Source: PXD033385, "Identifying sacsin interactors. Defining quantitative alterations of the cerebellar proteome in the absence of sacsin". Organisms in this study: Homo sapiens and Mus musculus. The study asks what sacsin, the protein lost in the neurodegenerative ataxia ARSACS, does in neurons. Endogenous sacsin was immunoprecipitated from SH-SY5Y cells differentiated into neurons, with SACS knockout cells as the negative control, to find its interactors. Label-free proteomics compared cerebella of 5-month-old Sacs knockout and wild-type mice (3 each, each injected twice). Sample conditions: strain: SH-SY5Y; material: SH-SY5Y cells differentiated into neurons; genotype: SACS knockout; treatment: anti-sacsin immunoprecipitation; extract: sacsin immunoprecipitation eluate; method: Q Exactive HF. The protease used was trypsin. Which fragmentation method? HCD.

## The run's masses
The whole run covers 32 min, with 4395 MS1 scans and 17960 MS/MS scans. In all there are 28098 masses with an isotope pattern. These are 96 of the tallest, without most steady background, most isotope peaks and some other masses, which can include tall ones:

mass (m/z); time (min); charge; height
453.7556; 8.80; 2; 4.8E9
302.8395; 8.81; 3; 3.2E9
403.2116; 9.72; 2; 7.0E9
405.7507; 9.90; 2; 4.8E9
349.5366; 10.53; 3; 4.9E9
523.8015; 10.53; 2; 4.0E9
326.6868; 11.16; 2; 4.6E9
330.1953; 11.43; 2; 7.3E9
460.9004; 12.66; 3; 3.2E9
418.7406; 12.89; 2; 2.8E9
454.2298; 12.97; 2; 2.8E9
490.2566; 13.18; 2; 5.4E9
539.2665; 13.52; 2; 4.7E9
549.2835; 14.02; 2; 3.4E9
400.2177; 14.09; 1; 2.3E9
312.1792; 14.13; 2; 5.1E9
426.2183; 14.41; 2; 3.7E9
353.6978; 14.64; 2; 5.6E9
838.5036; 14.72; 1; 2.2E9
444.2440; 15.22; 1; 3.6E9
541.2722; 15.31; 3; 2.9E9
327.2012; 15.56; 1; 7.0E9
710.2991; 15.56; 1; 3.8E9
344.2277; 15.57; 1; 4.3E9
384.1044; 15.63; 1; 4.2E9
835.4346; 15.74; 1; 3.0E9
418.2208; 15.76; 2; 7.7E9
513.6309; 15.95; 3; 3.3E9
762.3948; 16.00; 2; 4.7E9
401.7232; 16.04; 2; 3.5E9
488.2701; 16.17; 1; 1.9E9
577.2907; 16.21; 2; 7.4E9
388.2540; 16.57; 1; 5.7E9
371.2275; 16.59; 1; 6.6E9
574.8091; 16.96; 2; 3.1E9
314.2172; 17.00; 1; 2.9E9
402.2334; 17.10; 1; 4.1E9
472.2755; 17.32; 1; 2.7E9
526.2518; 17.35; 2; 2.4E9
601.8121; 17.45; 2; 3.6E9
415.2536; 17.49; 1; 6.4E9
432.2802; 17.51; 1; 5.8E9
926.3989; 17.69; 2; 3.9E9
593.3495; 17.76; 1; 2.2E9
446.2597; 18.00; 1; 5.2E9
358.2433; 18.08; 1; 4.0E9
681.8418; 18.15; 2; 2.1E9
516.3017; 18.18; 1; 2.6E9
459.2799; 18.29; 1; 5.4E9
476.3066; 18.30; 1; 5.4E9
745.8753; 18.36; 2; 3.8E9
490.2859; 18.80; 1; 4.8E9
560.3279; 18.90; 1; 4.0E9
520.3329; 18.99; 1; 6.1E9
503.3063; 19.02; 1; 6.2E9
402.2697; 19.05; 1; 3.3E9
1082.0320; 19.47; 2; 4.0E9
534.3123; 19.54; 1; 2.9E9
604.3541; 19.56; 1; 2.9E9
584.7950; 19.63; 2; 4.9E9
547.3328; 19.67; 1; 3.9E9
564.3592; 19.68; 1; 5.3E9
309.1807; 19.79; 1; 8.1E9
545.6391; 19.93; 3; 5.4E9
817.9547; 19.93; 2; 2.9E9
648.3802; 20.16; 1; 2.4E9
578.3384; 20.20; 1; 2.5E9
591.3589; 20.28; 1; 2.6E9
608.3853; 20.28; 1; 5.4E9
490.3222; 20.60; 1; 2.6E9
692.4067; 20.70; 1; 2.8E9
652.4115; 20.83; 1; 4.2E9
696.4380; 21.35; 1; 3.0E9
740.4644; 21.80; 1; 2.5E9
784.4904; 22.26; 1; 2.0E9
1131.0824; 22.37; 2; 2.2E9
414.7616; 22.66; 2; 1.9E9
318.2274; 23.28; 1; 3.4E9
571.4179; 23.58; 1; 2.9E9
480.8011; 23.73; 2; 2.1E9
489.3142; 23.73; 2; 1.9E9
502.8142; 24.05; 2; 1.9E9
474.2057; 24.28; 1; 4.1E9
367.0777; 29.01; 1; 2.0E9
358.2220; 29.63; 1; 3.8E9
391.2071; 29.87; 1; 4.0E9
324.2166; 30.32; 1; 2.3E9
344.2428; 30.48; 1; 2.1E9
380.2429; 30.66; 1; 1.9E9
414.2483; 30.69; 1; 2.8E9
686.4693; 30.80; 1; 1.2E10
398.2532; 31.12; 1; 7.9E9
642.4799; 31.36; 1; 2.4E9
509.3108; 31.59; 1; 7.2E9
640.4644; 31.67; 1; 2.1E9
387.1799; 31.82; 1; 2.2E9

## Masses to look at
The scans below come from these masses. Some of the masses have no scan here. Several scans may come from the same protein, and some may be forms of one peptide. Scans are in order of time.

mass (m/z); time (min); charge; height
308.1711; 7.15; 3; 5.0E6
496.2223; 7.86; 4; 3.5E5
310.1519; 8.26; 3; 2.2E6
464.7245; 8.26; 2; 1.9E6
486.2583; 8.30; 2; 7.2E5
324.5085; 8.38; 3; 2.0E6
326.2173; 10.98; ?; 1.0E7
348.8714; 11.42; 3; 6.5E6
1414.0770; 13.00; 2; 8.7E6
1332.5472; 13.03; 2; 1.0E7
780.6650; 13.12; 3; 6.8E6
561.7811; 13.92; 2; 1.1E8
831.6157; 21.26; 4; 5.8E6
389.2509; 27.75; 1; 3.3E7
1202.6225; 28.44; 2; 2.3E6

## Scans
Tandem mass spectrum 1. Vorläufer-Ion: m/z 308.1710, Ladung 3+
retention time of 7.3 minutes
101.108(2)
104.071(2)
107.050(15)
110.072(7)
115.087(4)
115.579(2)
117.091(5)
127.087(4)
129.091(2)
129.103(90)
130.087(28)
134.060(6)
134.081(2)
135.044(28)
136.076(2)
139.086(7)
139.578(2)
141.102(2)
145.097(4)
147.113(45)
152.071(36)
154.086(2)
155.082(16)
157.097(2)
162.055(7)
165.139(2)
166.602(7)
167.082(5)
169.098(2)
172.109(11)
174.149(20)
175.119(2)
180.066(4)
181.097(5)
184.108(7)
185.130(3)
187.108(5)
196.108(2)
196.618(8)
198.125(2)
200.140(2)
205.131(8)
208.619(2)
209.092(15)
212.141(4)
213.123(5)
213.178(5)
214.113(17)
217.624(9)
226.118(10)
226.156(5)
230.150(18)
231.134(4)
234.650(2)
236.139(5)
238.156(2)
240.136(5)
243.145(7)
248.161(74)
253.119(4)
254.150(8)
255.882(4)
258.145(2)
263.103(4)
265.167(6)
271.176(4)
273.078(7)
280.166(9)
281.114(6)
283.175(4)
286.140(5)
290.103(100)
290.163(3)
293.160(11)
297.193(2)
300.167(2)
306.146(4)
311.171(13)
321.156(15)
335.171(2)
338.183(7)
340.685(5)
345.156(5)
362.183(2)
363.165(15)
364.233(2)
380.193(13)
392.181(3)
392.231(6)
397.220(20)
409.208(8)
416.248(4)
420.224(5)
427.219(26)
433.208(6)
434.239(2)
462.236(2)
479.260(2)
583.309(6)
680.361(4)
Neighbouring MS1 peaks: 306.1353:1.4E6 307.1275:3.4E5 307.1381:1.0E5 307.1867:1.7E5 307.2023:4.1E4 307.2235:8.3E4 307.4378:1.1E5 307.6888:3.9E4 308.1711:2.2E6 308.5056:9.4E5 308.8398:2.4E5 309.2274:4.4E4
Match: no reliable match

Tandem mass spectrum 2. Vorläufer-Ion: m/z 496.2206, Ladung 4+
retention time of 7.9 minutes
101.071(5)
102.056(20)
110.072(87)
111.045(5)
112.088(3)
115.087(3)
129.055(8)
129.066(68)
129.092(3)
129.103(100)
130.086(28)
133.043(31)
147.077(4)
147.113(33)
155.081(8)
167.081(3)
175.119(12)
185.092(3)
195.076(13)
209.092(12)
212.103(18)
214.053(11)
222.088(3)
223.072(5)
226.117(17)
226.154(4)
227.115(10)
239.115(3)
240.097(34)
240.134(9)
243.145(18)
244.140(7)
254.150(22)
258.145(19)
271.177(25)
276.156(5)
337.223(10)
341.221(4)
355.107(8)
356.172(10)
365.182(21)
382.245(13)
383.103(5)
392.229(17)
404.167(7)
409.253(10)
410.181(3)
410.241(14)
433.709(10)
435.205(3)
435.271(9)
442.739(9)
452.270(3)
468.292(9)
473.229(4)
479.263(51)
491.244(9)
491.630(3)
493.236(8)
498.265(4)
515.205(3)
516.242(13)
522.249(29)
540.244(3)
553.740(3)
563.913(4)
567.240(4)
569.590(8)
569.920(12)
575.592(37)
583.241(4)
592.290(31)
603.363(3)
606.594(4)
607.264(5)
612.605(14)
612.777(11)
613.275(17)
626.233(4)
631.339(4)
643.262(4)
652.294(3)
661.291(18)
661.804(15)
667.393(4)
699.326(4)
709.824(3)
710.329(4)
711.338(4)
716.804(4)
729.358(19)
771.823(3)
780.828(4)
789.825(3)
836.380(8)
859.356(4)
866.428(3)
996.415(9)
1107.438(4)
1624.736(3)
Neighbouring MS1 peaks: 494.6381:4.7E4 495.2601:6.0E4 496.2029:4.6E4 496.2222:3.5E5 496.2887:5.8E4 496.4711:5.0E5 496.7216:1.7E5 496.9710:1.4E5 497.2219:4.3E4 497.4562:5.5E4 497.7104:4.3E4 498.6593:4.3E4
Match: EQC[+57.0215]SRPPTC[+57.0215]HHTSQEK - very strong, 99%
Identified fragments: 129.103 is y1-H2O+; 110.072 is imm(H); 575.592 is y14+++; 240.097 is b2-H2O+; 147.113 is y1+; 133.043 is imm(C(cam)); 592.290 is y5+; 522.249 is y13+++; 130.086 is y1-NH3+; 365.182 is y6++; 102.056 is a1+; 729.358 is y6+; 258.145 is y2-H2O+; 661.291 is y11++; 613.275 is y10++ M+1; 612.777 is y10++; 433.709 is y7++; 356.172 is y6-H2O++; 491.244 is y4+; 493.236 is y12+++; 276.156 is y2+; 101.071 is imm(Q); 643.262 is b5-H2O+; 473.229 is y4-H2O+; 711.338 is y6-H2O+; 780.828 is b13-H2O++; 112.088 is imm(R-NH3); 789.825 is b13++; 866.428 is y7+; 652.294 is y11-H2O++

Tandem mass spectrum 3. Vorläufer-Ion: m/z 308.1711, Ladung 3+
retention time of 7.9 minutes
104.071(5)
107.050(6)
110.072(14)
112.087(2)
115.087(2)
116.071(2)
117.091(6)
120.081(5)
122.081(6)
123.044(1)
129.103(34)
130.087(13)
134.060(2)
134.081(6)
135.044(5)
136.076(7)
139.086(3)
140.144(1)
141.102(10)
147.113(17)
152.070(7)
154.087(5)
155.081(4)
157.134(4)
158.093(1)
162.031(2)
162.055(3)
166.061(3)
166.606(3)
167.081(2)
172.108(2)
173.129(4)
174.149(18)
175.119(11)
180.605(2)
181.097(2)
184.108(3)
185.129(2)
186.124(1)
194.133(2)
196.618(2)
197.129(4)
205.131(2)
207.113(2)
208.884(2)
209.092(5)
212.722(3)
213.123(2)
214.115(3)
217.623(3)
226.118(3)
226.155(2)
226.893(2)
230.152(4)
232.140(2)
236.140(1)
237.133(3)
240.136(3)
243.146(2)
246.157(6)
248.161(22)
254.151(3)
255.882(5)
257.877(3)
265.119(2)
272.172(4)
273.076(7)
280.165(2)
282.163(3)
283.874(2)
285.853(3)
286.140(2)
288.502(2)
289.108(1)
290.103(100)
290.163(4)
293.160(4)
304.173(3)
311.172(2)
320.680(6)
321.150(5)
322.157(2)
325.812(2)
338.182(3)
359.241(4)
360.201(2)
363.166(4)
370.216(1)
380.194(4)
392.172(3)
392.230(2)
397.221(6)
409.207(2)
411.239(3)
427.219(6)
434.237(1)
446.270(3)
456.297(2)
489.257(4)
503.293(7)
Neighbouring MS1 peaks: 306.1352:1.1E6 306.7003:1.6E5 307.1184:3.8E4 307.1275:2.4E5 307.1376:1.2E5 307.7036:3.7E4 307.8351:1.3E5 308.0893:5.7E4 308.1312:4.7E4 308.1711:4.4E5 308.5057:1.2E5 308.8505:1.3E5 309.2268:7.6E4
Match: no confident match

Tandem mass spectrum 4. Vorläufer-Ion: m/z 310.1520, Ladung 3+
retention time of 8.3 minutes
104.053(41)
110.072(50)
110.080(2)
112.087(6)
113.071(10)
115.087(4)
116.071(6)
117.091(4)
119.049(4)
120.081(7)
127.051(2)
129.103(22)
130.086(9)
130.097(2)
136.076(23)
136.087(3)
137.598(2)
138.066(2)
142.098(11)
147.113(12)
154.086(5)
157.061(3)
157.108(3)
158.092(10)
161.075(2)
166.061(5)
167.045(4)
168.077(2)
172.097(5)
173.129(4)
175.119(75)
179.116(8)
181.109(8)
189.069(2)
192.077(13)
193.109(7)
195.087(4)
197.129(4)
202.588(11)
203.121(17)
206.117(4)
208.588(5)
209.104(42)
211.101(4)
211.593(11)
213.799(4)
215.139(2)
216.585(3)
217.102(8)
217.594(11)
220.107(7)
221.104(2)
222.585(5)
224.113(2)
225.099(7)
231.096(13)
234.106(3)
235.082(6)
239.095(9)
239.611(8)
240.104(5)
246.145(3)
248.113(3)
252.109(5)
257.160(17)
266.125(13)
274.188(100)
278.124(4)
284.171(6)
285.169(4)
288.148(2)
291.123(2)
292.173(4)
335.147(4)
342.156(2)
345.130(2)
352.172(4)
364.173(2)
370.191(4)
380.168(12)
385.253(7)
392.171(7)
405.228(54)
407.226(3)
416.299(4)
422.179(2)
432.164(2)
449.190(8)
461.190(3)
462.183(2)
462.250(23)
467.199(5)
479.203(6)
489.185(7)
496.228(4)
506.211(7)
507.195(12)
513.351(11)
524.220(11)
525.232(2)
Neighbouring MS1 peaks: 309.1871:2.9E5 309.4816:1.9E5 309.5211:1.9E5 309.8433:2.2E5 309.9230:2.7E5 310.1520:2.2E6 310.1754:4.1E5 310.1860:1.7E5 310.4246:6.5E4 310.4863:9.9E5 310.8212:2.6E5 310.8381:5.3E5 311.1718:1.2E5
Match: AHGNSGMVR - very strong, 99%
Identified fragments: 274.188 is y2+; 175.119 is y1+; 405.228 is y3+; 110.072 is imm(H); 209.104 is b2+; 104.053 is imm(M); 462.250 is y4+; 257.160 is y2-NH3+; 266.125 is b3+; 380.168 is b4+; 507.195 is b6-NH3+; 524.220 is b6+; 158.092 is y1-NH3+; 181.109 is a2+; 449.190 is b5-H2O+; 225.099 is b5-H2O++; 506.211 is b6-H2O+; 112.087 is imm(R-NH3); 467.199 is b5+; 195.087 is int HG; 352.172 is a4+; 496.228 is a6+; 157.108 is y1-H2O+; 248.113 is b3-H2O+; 234.106 is b5++; 189.069 is int GM; 137.598 is y2++; 161.075 is int GM-CO

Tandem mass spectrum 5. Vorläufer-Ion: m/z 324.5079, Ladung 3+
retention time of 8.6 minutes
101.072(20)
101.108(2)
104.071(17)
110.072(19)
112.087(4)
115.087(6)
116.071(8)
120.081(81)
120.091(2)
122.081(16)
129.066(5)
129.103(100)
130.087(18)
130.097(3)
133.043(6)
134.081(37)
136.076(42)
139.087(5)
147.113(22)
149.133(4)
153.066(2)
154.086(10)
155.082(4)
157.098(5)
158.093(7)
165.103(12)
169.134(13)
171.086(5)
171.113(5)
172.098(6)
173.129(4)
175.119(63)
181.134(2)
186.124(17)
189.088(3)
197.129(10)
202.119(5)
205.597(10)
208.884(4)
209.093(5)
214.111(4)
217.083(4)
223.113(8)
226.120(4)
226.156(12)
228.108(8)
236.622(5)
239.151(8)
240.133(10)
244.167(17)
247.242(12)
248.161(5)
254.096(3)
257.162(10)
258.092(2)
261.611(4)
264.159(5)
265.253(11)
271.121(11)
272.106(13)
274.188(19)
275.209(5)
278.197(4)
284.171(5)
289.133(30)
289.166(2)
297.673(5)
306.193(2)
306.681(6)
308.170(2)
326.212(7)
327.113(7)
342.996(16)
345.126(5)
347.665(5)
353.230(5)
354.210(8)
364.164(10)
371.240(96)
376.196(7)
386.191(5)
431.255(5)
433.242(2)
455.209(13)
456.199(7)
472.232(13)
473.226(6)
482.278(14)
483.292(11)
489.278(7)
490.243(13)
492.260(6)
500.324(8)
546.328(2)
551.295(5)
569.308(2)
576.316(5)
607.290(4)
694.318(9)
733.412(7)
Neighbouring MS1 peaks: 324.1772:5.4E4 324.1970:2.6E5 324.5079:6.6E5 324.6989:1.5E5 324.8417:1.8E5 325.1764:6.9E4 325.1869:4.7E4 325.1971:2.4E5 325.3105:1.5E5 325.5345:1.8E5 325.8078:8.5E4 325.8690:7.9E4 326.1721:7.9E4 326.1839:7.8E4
Match: KC[+57.0215]PSQPVR - very strong, 99%
Identified fragments: 371.240 is y3+; 175.119 is y1+; 289.133 is b2+; 101.072 is imm(Q); 274.188 is y2+; 186.124 is y3++; 482.278 is y4-NH3+; 455.209 is b4-H2O+; 272.106 is b2-NH3+; 271.121 is b2-H2O+; 257.162 is y2-NH3+; 354.210 is y3-NH3+; 228.108 is b4-H2O++; 327.113 is int C[+57.0215]PS-H2O; 158.093 is y1-NH3+; 133.043 is imm(C(cam)); 345.126 is int C[+57.0215]PS; 386.191 is b3+; 353.230 is y3-H2O+; 112.087 is imm(R-NH3); 101.108 is a1+; 569.308 is y5-NH3+

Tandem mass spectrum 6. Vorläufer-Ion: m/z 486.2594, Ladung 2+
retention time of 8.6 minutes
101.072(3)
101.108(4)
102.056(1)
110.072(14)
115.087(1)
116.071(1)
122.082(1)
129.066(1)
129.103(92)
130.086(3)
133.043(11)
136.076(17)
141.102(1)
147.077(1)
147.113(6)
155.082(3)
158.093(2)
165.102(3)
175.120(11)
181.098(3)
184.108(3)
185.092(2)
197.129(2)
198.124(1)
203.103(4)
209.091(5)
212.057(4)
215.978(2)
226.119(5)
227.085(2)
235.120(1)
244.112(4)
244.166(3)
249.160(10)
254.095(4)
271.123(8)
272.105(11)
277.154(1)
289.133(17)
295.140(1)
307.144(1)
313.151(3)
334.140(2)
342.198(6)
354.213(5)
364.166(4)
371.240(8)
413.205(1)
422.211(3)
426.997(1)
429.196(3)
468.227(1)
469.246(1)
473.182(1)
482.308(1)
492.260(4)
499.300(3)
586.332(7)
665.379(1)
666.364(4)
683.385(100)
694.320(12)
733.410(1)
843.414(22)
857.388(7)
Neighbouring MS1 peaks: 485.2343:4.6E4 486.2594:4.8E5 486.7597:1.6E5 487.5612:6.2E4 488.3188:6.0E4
The same neutral mass as scan 5, in a different charge state and at about the same time. Shared peaks include that scan's b2+, y1+ and y3+.
Match: KC[+57.0215]PSQPVR - very strong, 99%
Identified fragments: 683.385 is y6+; 843.414 is y7+; 289.133 is b2+; 175.120 is y1+; 272.105 is b2-NH3+; 133.043 is imm(C(cam)); 271.123 is b2-H2O+; 371.240 is y3+; 586.332 is y5+; 342.198 is y6++; 226.119 is int QP; 354.213 is y3-NH3+; 666.364 is y6-NH3+; 101.108 is a1+; 101.072 is imm(Q); 422.211 is y7++; 313.151 is int PSQ; 499.300 is y4+; 158.093 is y1-NH3+; 185.092 is int PS; 197.129 is int PV; 665.379 is y6-H2O+; 198.124 is int QP-CO; 295.140 is int PSQ-H2O; 413.205 is y7-H2O++; 473.182 is int C[+57.0215]PSQ

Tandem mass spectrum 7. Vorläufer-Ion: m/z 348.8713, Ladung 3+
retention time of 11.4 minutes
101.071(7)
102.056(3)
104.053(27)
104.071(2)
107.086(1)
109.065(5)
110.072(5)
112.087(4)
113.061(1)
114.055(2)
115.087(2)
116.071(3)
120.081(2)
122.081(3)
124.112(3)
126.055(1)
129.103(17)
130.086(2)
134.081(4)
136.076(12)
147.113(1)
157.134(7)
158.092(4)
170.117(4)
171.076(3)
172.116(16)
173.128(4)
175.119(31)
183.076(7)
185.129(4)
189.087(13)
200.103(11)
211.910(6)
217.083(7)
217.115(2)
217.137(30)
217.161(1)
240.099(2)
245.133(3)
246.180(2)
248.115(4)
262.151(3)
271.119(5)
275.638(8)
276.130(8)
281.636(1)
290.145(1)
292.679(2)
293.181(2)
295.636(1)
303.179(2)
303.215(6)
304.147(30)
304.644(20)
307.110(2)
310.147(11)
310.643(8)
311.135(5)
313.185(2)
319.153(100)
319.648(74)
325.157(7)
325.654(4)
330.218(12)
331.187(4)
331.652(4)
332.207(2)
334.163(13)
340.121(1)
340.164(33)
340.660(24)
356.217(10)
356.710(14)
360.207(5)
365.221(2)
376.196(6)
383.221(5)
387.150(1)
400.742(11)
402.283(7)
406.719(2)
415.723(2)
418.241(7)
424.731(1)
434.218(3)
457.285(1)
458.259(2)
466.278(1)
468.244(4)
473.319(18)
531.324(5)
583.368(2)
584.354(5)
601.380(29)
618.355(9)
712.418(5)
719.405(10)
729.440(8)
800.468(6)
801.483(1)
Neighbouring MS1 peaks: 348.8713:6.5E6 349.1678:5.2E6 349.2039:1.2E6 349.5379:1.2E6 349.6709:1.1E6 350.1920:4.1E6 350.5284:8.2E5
Match: MLAQQAVKR - very strong, 99%
Identified fragments: 175.119 is y1+; 217.137 is a2+; 601.380 is y5+; 104.053 is imm(M); 473.319 is y4+; 356.710 is y6-NH3++; 400.742 is y7++; 729.440 is y6+; 101.071 is imm(Q); 402.283 is y3+; 303.215 is y2+; 800.468 is y7+; 712.418 is y6-NH3+; 584.354 is y5-NH3+; 112.087 is imm(R-NH3); 158.092 is y1-NH3+; 245.133 is b2+; 365.221 is y6++; 292.679 is y5-NH3++; 457.285 is y8++

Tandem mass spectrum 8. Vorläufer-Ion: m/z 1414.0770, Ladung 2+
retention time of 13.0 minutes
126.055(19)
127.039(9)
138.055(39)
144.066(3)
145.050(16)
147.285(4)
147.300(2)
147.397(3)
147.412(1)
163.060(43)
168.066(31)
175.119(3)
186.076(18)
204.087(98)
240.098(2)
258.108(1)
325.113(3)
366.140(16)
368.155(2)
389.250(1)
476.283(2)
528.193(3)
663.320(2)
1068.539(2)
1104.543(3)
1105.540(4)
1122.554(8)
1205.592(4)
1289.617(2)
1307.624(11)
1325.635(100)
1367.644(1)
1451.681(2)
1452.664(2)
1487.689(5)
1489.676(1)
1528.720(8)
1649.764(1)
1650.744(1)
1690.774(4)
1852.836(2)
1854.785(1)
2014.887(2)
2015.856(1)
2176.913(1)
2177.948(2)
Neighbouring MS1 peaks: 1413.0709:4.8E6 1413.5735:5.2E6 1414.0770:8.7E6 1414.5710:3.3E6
Match: EQQFN[+1702.5813]STIR at M+2 - strong, 90%
Identified fragments: 1325.635 is Y1+; 204.087 is ox HexNAc; 138.055 is ox HexNAc fragment; 168.066 is ox HexNAc-2H2O; 186.076 is ox HexNAc-H2O; 366.140 is ox HexHexNAc; 1122.554 is Y0+; 1528.720 is Y2+; 1690.774 is Y3+; 144.066 is ox HexNAc fragment; 175.119 is y1+; 528.193 is ox Hex2HexNAc; 368.155 is b3-H2O+; 1852.836 is Y4+; 663.320 is Y1++; 476.283 is y4+; 240.098 is b2-H2O+; 2014.887 is Y5+; 258.108 is b2+; 389.250 is y3+

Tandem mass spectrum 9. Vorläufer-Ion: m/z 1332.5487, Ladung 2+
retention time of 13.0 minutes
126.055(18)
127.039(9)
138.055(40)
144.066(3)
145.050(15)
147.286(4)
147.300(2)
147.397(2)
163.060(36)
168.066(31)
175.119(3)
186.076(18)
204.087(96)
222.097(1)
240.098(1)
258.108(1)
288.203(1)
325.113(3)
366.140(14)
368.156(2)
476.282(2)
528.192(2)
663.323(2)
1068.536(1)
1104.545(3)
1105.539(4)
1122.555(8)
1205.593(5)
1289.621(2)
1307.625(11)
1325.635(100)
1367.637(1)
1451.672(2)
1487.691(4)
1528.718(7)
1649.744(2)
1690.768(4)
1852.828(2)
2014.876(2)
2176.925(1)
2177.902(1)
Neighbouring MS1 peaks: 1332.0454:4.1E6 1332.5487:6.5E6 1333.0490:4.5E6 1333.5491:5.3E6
Match: EQQFN[+1540.5285]STIR at M+1 - strong, 90%
Identified fragments: 1325.635 is Y1+; 204.087 is ox HexNAc; 138.055 is ox HexNAc fragment; 168.066 is ox HexNAc-2H2O; 186.076 is ox HexNAc-H2O; 366.140 is ox HexHexNAc; 1122.555 is Y0+; 1528.718 is Y2+; 1690.768 is Y3+; 175.119 is y1+; 144.066 is ox HexNAc fragment; 528.192 is ox Hex2HexNAc; 2014.876 is Y5+; 368.156 is b3-H2O+; 1852.828 is Y4+; 663.323 is Y1++; 476.282 is y4+; 240.098 is b2-H2O+; 258.108 is b2+; 288.203 is y2+

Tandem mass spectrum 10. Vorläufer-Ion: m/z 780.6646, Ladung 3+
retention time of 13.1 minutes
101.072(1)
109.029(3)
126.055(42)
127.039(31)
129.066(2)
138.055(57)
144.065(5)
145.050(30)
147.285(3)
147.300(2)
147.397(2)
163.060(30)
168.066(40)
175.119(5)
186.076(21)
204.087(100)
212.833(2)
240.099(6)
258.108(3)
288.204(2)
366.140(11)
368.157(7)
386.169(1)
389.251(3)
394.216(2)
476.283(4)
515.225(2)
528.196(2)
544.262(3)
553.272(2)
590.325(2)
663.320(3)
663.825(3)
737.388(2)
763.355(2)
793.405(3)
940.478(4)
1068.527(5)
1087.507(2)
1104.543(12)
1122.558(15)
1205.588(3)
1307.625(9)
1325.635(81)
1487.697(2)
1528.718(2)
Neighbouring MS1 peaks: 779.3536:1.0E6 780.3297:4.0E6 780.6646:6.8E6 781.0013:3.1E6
Match: EQQFN[+1216.4229]STIR at M+1 - strong, 90%
Identified fragments: 204.087 is ox HexNAc; 1325.635 is Y1+; 138.055 is ox HexNAc fragment; 168.066 is ox HexNAc-2H2O; 186.076 is ox HexNAc-H2O; 1122.558 is Y0+; 366.140 is ox HexHexNAc; 368.157 is b3-H2O+; 240.099 is b2-H2O+; 175.119 is y1+; 144.065 is ox HexNAc fragment; 476.283 is y4+; 258.108 is b2+; 389.251 is y3+; 663.825 is Y1++ M+1; 663.320 is Y1++; 1528.718 is Y2+; 590.325 is y5+; 528.196 is ox Hex2HexNAc; 288.204 is y2+; 737.388 is y6+; 515.225 is b4-H2O+; 101.072 is imm(Q); 386.169 is b3+

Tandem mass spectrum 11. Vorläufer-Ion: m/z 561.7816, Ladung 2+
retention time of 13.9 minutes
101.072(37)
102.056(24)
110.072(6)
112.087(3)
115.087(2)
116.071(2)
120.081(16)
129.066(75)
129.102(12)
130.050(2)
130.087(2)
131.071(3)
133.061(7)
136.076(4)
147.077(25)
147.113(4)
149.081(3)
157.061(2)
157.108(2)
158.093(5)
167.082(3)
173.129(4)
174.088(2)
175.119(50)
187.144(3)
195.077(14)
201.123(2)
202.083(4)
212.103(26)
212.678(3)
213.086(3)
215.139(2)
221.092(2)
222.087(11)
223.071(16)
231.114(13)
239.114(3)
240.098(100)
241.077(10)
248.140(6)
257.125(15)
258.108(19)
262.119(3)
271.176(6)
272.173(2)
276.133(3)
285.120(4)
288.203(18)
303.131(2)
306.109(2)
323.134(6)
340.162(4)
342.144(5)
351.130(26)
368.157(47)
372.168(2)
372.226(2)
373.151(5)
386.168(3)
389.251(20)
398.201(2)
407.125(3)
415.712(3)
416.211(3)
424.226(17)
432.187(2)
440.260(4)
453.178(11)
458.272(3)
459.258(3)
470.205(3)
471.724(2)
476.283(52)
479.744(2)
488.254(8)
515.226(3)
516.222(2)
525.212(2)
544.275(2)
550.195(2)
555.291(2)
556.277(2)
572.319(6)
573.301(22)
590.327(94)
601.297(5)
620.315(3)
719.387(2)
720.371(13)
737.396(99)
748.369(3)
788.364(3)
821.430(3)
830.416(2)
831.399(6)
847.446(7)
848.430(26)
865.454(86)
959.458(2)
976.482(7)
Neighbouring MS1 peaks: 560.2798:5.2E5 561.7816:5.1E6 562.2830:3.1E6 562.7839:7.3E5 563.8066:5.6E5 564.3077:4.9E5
Match: EQQFNSTIR - very strong, 99%
Identified fragments: 240.098 is b2-H2O+; 737.396 is y6+; 590.327 is y5+; 865.454 is y7+; 476.283 is y4+; 175.119 is y1+; 368.157 is b3-H2O+; 101.072 is imm(Q); 848.430 is y7-NH3+; 102.056 is a1+; 573.301 is y5-NH3+; 389.251 is y3+; 258.108 is b2+; 288.203 is y2+; 424.226 is y7-H2O++; 120.081 is imm(F); 257.125 is int QQ; 720.371 is y6-NH3+; 488.254 is y8-H2O++; 976.482 is y8-NH3+; 847.446 is y7-H2O+; 572.319 is y5-H2O+; 271.176 is y2-NH3+; 248.140 is int QF-CO; 158.093 is y1-NH3+; 285.120 is int NST-H2O; 202.083 is int NS; 459.258 is y4-NH3+; 276.133 is int QF; 386.168 is b3+; 515.226 is b4-H2O+; 416.211 is int NSTI; 262.119 is int FN; 187.144 is int TI-CO; 112.087 is imm(R-NH3); 458.272 is y4-H2O+; 174.088 is int NS-CO; 719.387 is y6-H2O+; 372.226 is y3-NH3+; 215.139 is int TI; 157.108 is y1-H2O+; 303.131 is int NST

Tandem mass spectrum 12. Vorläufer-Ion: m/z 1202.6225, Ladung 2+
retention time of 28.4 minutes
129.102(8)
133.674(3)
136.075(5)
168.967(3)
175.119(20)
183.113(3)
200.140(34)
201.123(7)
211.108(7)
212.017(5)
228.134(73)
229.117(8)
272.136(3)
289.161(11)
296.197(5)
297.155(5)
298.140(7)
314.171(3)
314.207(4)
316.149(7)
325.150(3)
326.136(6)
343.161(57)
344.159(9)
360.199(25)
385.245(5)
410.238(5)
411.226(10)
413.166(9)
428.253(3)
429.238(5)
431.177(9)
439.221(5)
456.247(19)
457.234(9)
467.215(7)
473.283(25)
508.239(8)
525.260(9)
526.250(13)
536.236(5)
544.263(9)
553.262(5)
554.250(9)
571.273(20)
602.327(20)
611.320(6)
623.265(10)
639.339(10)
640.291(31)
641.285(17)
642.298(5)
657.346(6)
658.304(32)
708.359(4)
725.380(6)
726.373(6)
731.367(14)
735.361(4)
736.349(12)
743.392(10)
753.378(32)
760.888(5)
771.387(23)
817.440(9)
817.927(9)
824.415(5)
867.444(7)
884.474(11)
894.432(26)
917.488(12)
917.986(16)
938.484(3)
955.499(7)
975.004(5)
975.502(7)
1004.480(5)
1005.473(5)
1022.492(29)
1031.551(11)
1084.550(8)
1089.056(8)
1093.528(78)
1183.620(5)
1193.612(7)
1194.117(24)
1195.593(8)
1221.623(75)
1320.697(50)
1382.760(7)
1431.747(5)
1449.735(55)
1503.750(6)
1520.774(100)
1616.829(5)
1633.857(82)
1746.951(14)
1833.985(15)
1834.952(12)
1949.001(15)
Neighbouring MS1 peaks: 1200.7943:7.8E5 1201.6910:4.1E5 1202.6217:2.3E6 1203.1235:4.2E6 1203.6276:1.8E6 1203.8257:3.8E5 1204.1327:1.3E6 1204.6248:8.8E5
Match: NLDLDSIIAEVKAQYEEIANR - very strong, 99%
Identified fragments: 1520.774 is y13+; 1633.857 is y14+; 1093.528 is y9+; 1221.623 is y10+; 228.134 is b2+; 343.161 is b3+; 1449.735 is y12+; 1320.697 is y11+; 200.140 is a2+; 658.304 is b6+; 753.378 is b7-H2O+; 640.291 is b6-H2O+; 1022.492 is y8+; 894.432 is y7+; 360.199 is y3+; 473.283 is y4+; 1194.117 is precursor-NH3++; 771.387 is b7+; 571.273 is b5+; 602.327 is y5+; 175.119 is y1+; 456.247 is b4+; 641.285 is b6-NH3+; 917.986 is y16++ M+1; 1949.001 is y17+; 1833.985 is y16+; 1746.951 is y15+; 731.367 is y6+; 917.488 is y16++; 884.474 is b8+; 289.161 is y2+; 1031.551 is y18++; 743.392 is a7+; 431.177 is int DLDS; 554.250 is b5-NH3+; 817.440 is y14++; 1089.056 is y19++; 1084.550 is b10+; 229.117 is int LD; 867.444 is b8-NH3+; 298.140 is int LDS-H2O; 201.123 is int SI; 975.502 is y17++ M+1; 316.149 is int LDS; 1382.760 is b13+; 211.108 is b2-NH3+; 1193.612 is precursor-H2O++; 1503.750 is y13-NH3+; 611.320 is y10++; 326.136 is b3-NH3+; 553.262 is b5-H2O+; 1005.473 is y8-NH3+; 429.238 is int LDSI; 1616.829 is y14-NH3+; 975.004 is y17++; 136.075 is imm(Y); 385.245 is int SIIA; 439.221 is b4-NH3+; 1183.620 is b11+; 760.888 is y13++; 1004.480 is y8-H2O+; 296.197 is int SII-H2O; 314.207 is int SII; 938.484 is b9-NH3+; 428.253 is a4+; 272.136 is y2-NH3+; 183.113 is int SI-H2O; 325.150 is b3-H2O+; 314.171 is int IAE

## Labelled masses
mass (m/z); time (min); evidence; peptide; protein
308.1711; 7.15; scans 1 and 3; unlabelled; -
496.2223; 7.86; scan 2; EQC[+57.0215]SRPPTC[+57.0215]HHTSQEK; NFXL1
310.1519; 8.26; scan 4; AHGNSGMVR; RPL35A
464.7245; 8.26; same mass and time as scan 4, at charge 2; AHGNSGMVR; RPL35A
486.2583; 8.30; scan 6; KC[+57.0215]PSQPVR; PCOLCE
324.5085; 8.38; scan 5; KC[+57.0215]PSQPVR; PCOLCE
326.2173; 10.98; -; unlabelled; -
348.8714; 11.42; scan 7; MLAQQAVKR; RPN2
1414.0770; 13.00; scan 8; EQQFN[+1702.5813]STIR at M+2; -
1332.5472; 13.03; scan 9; EQQFN[+1540.5285]STIR at M+1; -
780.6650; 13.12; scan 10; EQQFN[+1216.4229]STIR at M+1; -
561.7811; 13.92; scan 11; EQQFNSTIR; -
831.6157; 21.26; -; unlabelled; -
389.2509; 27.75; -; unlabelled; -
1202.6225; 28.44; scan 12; NLDLDSIIAEVKAQYEEIANR; KRT5 (or a close relative), a contaminant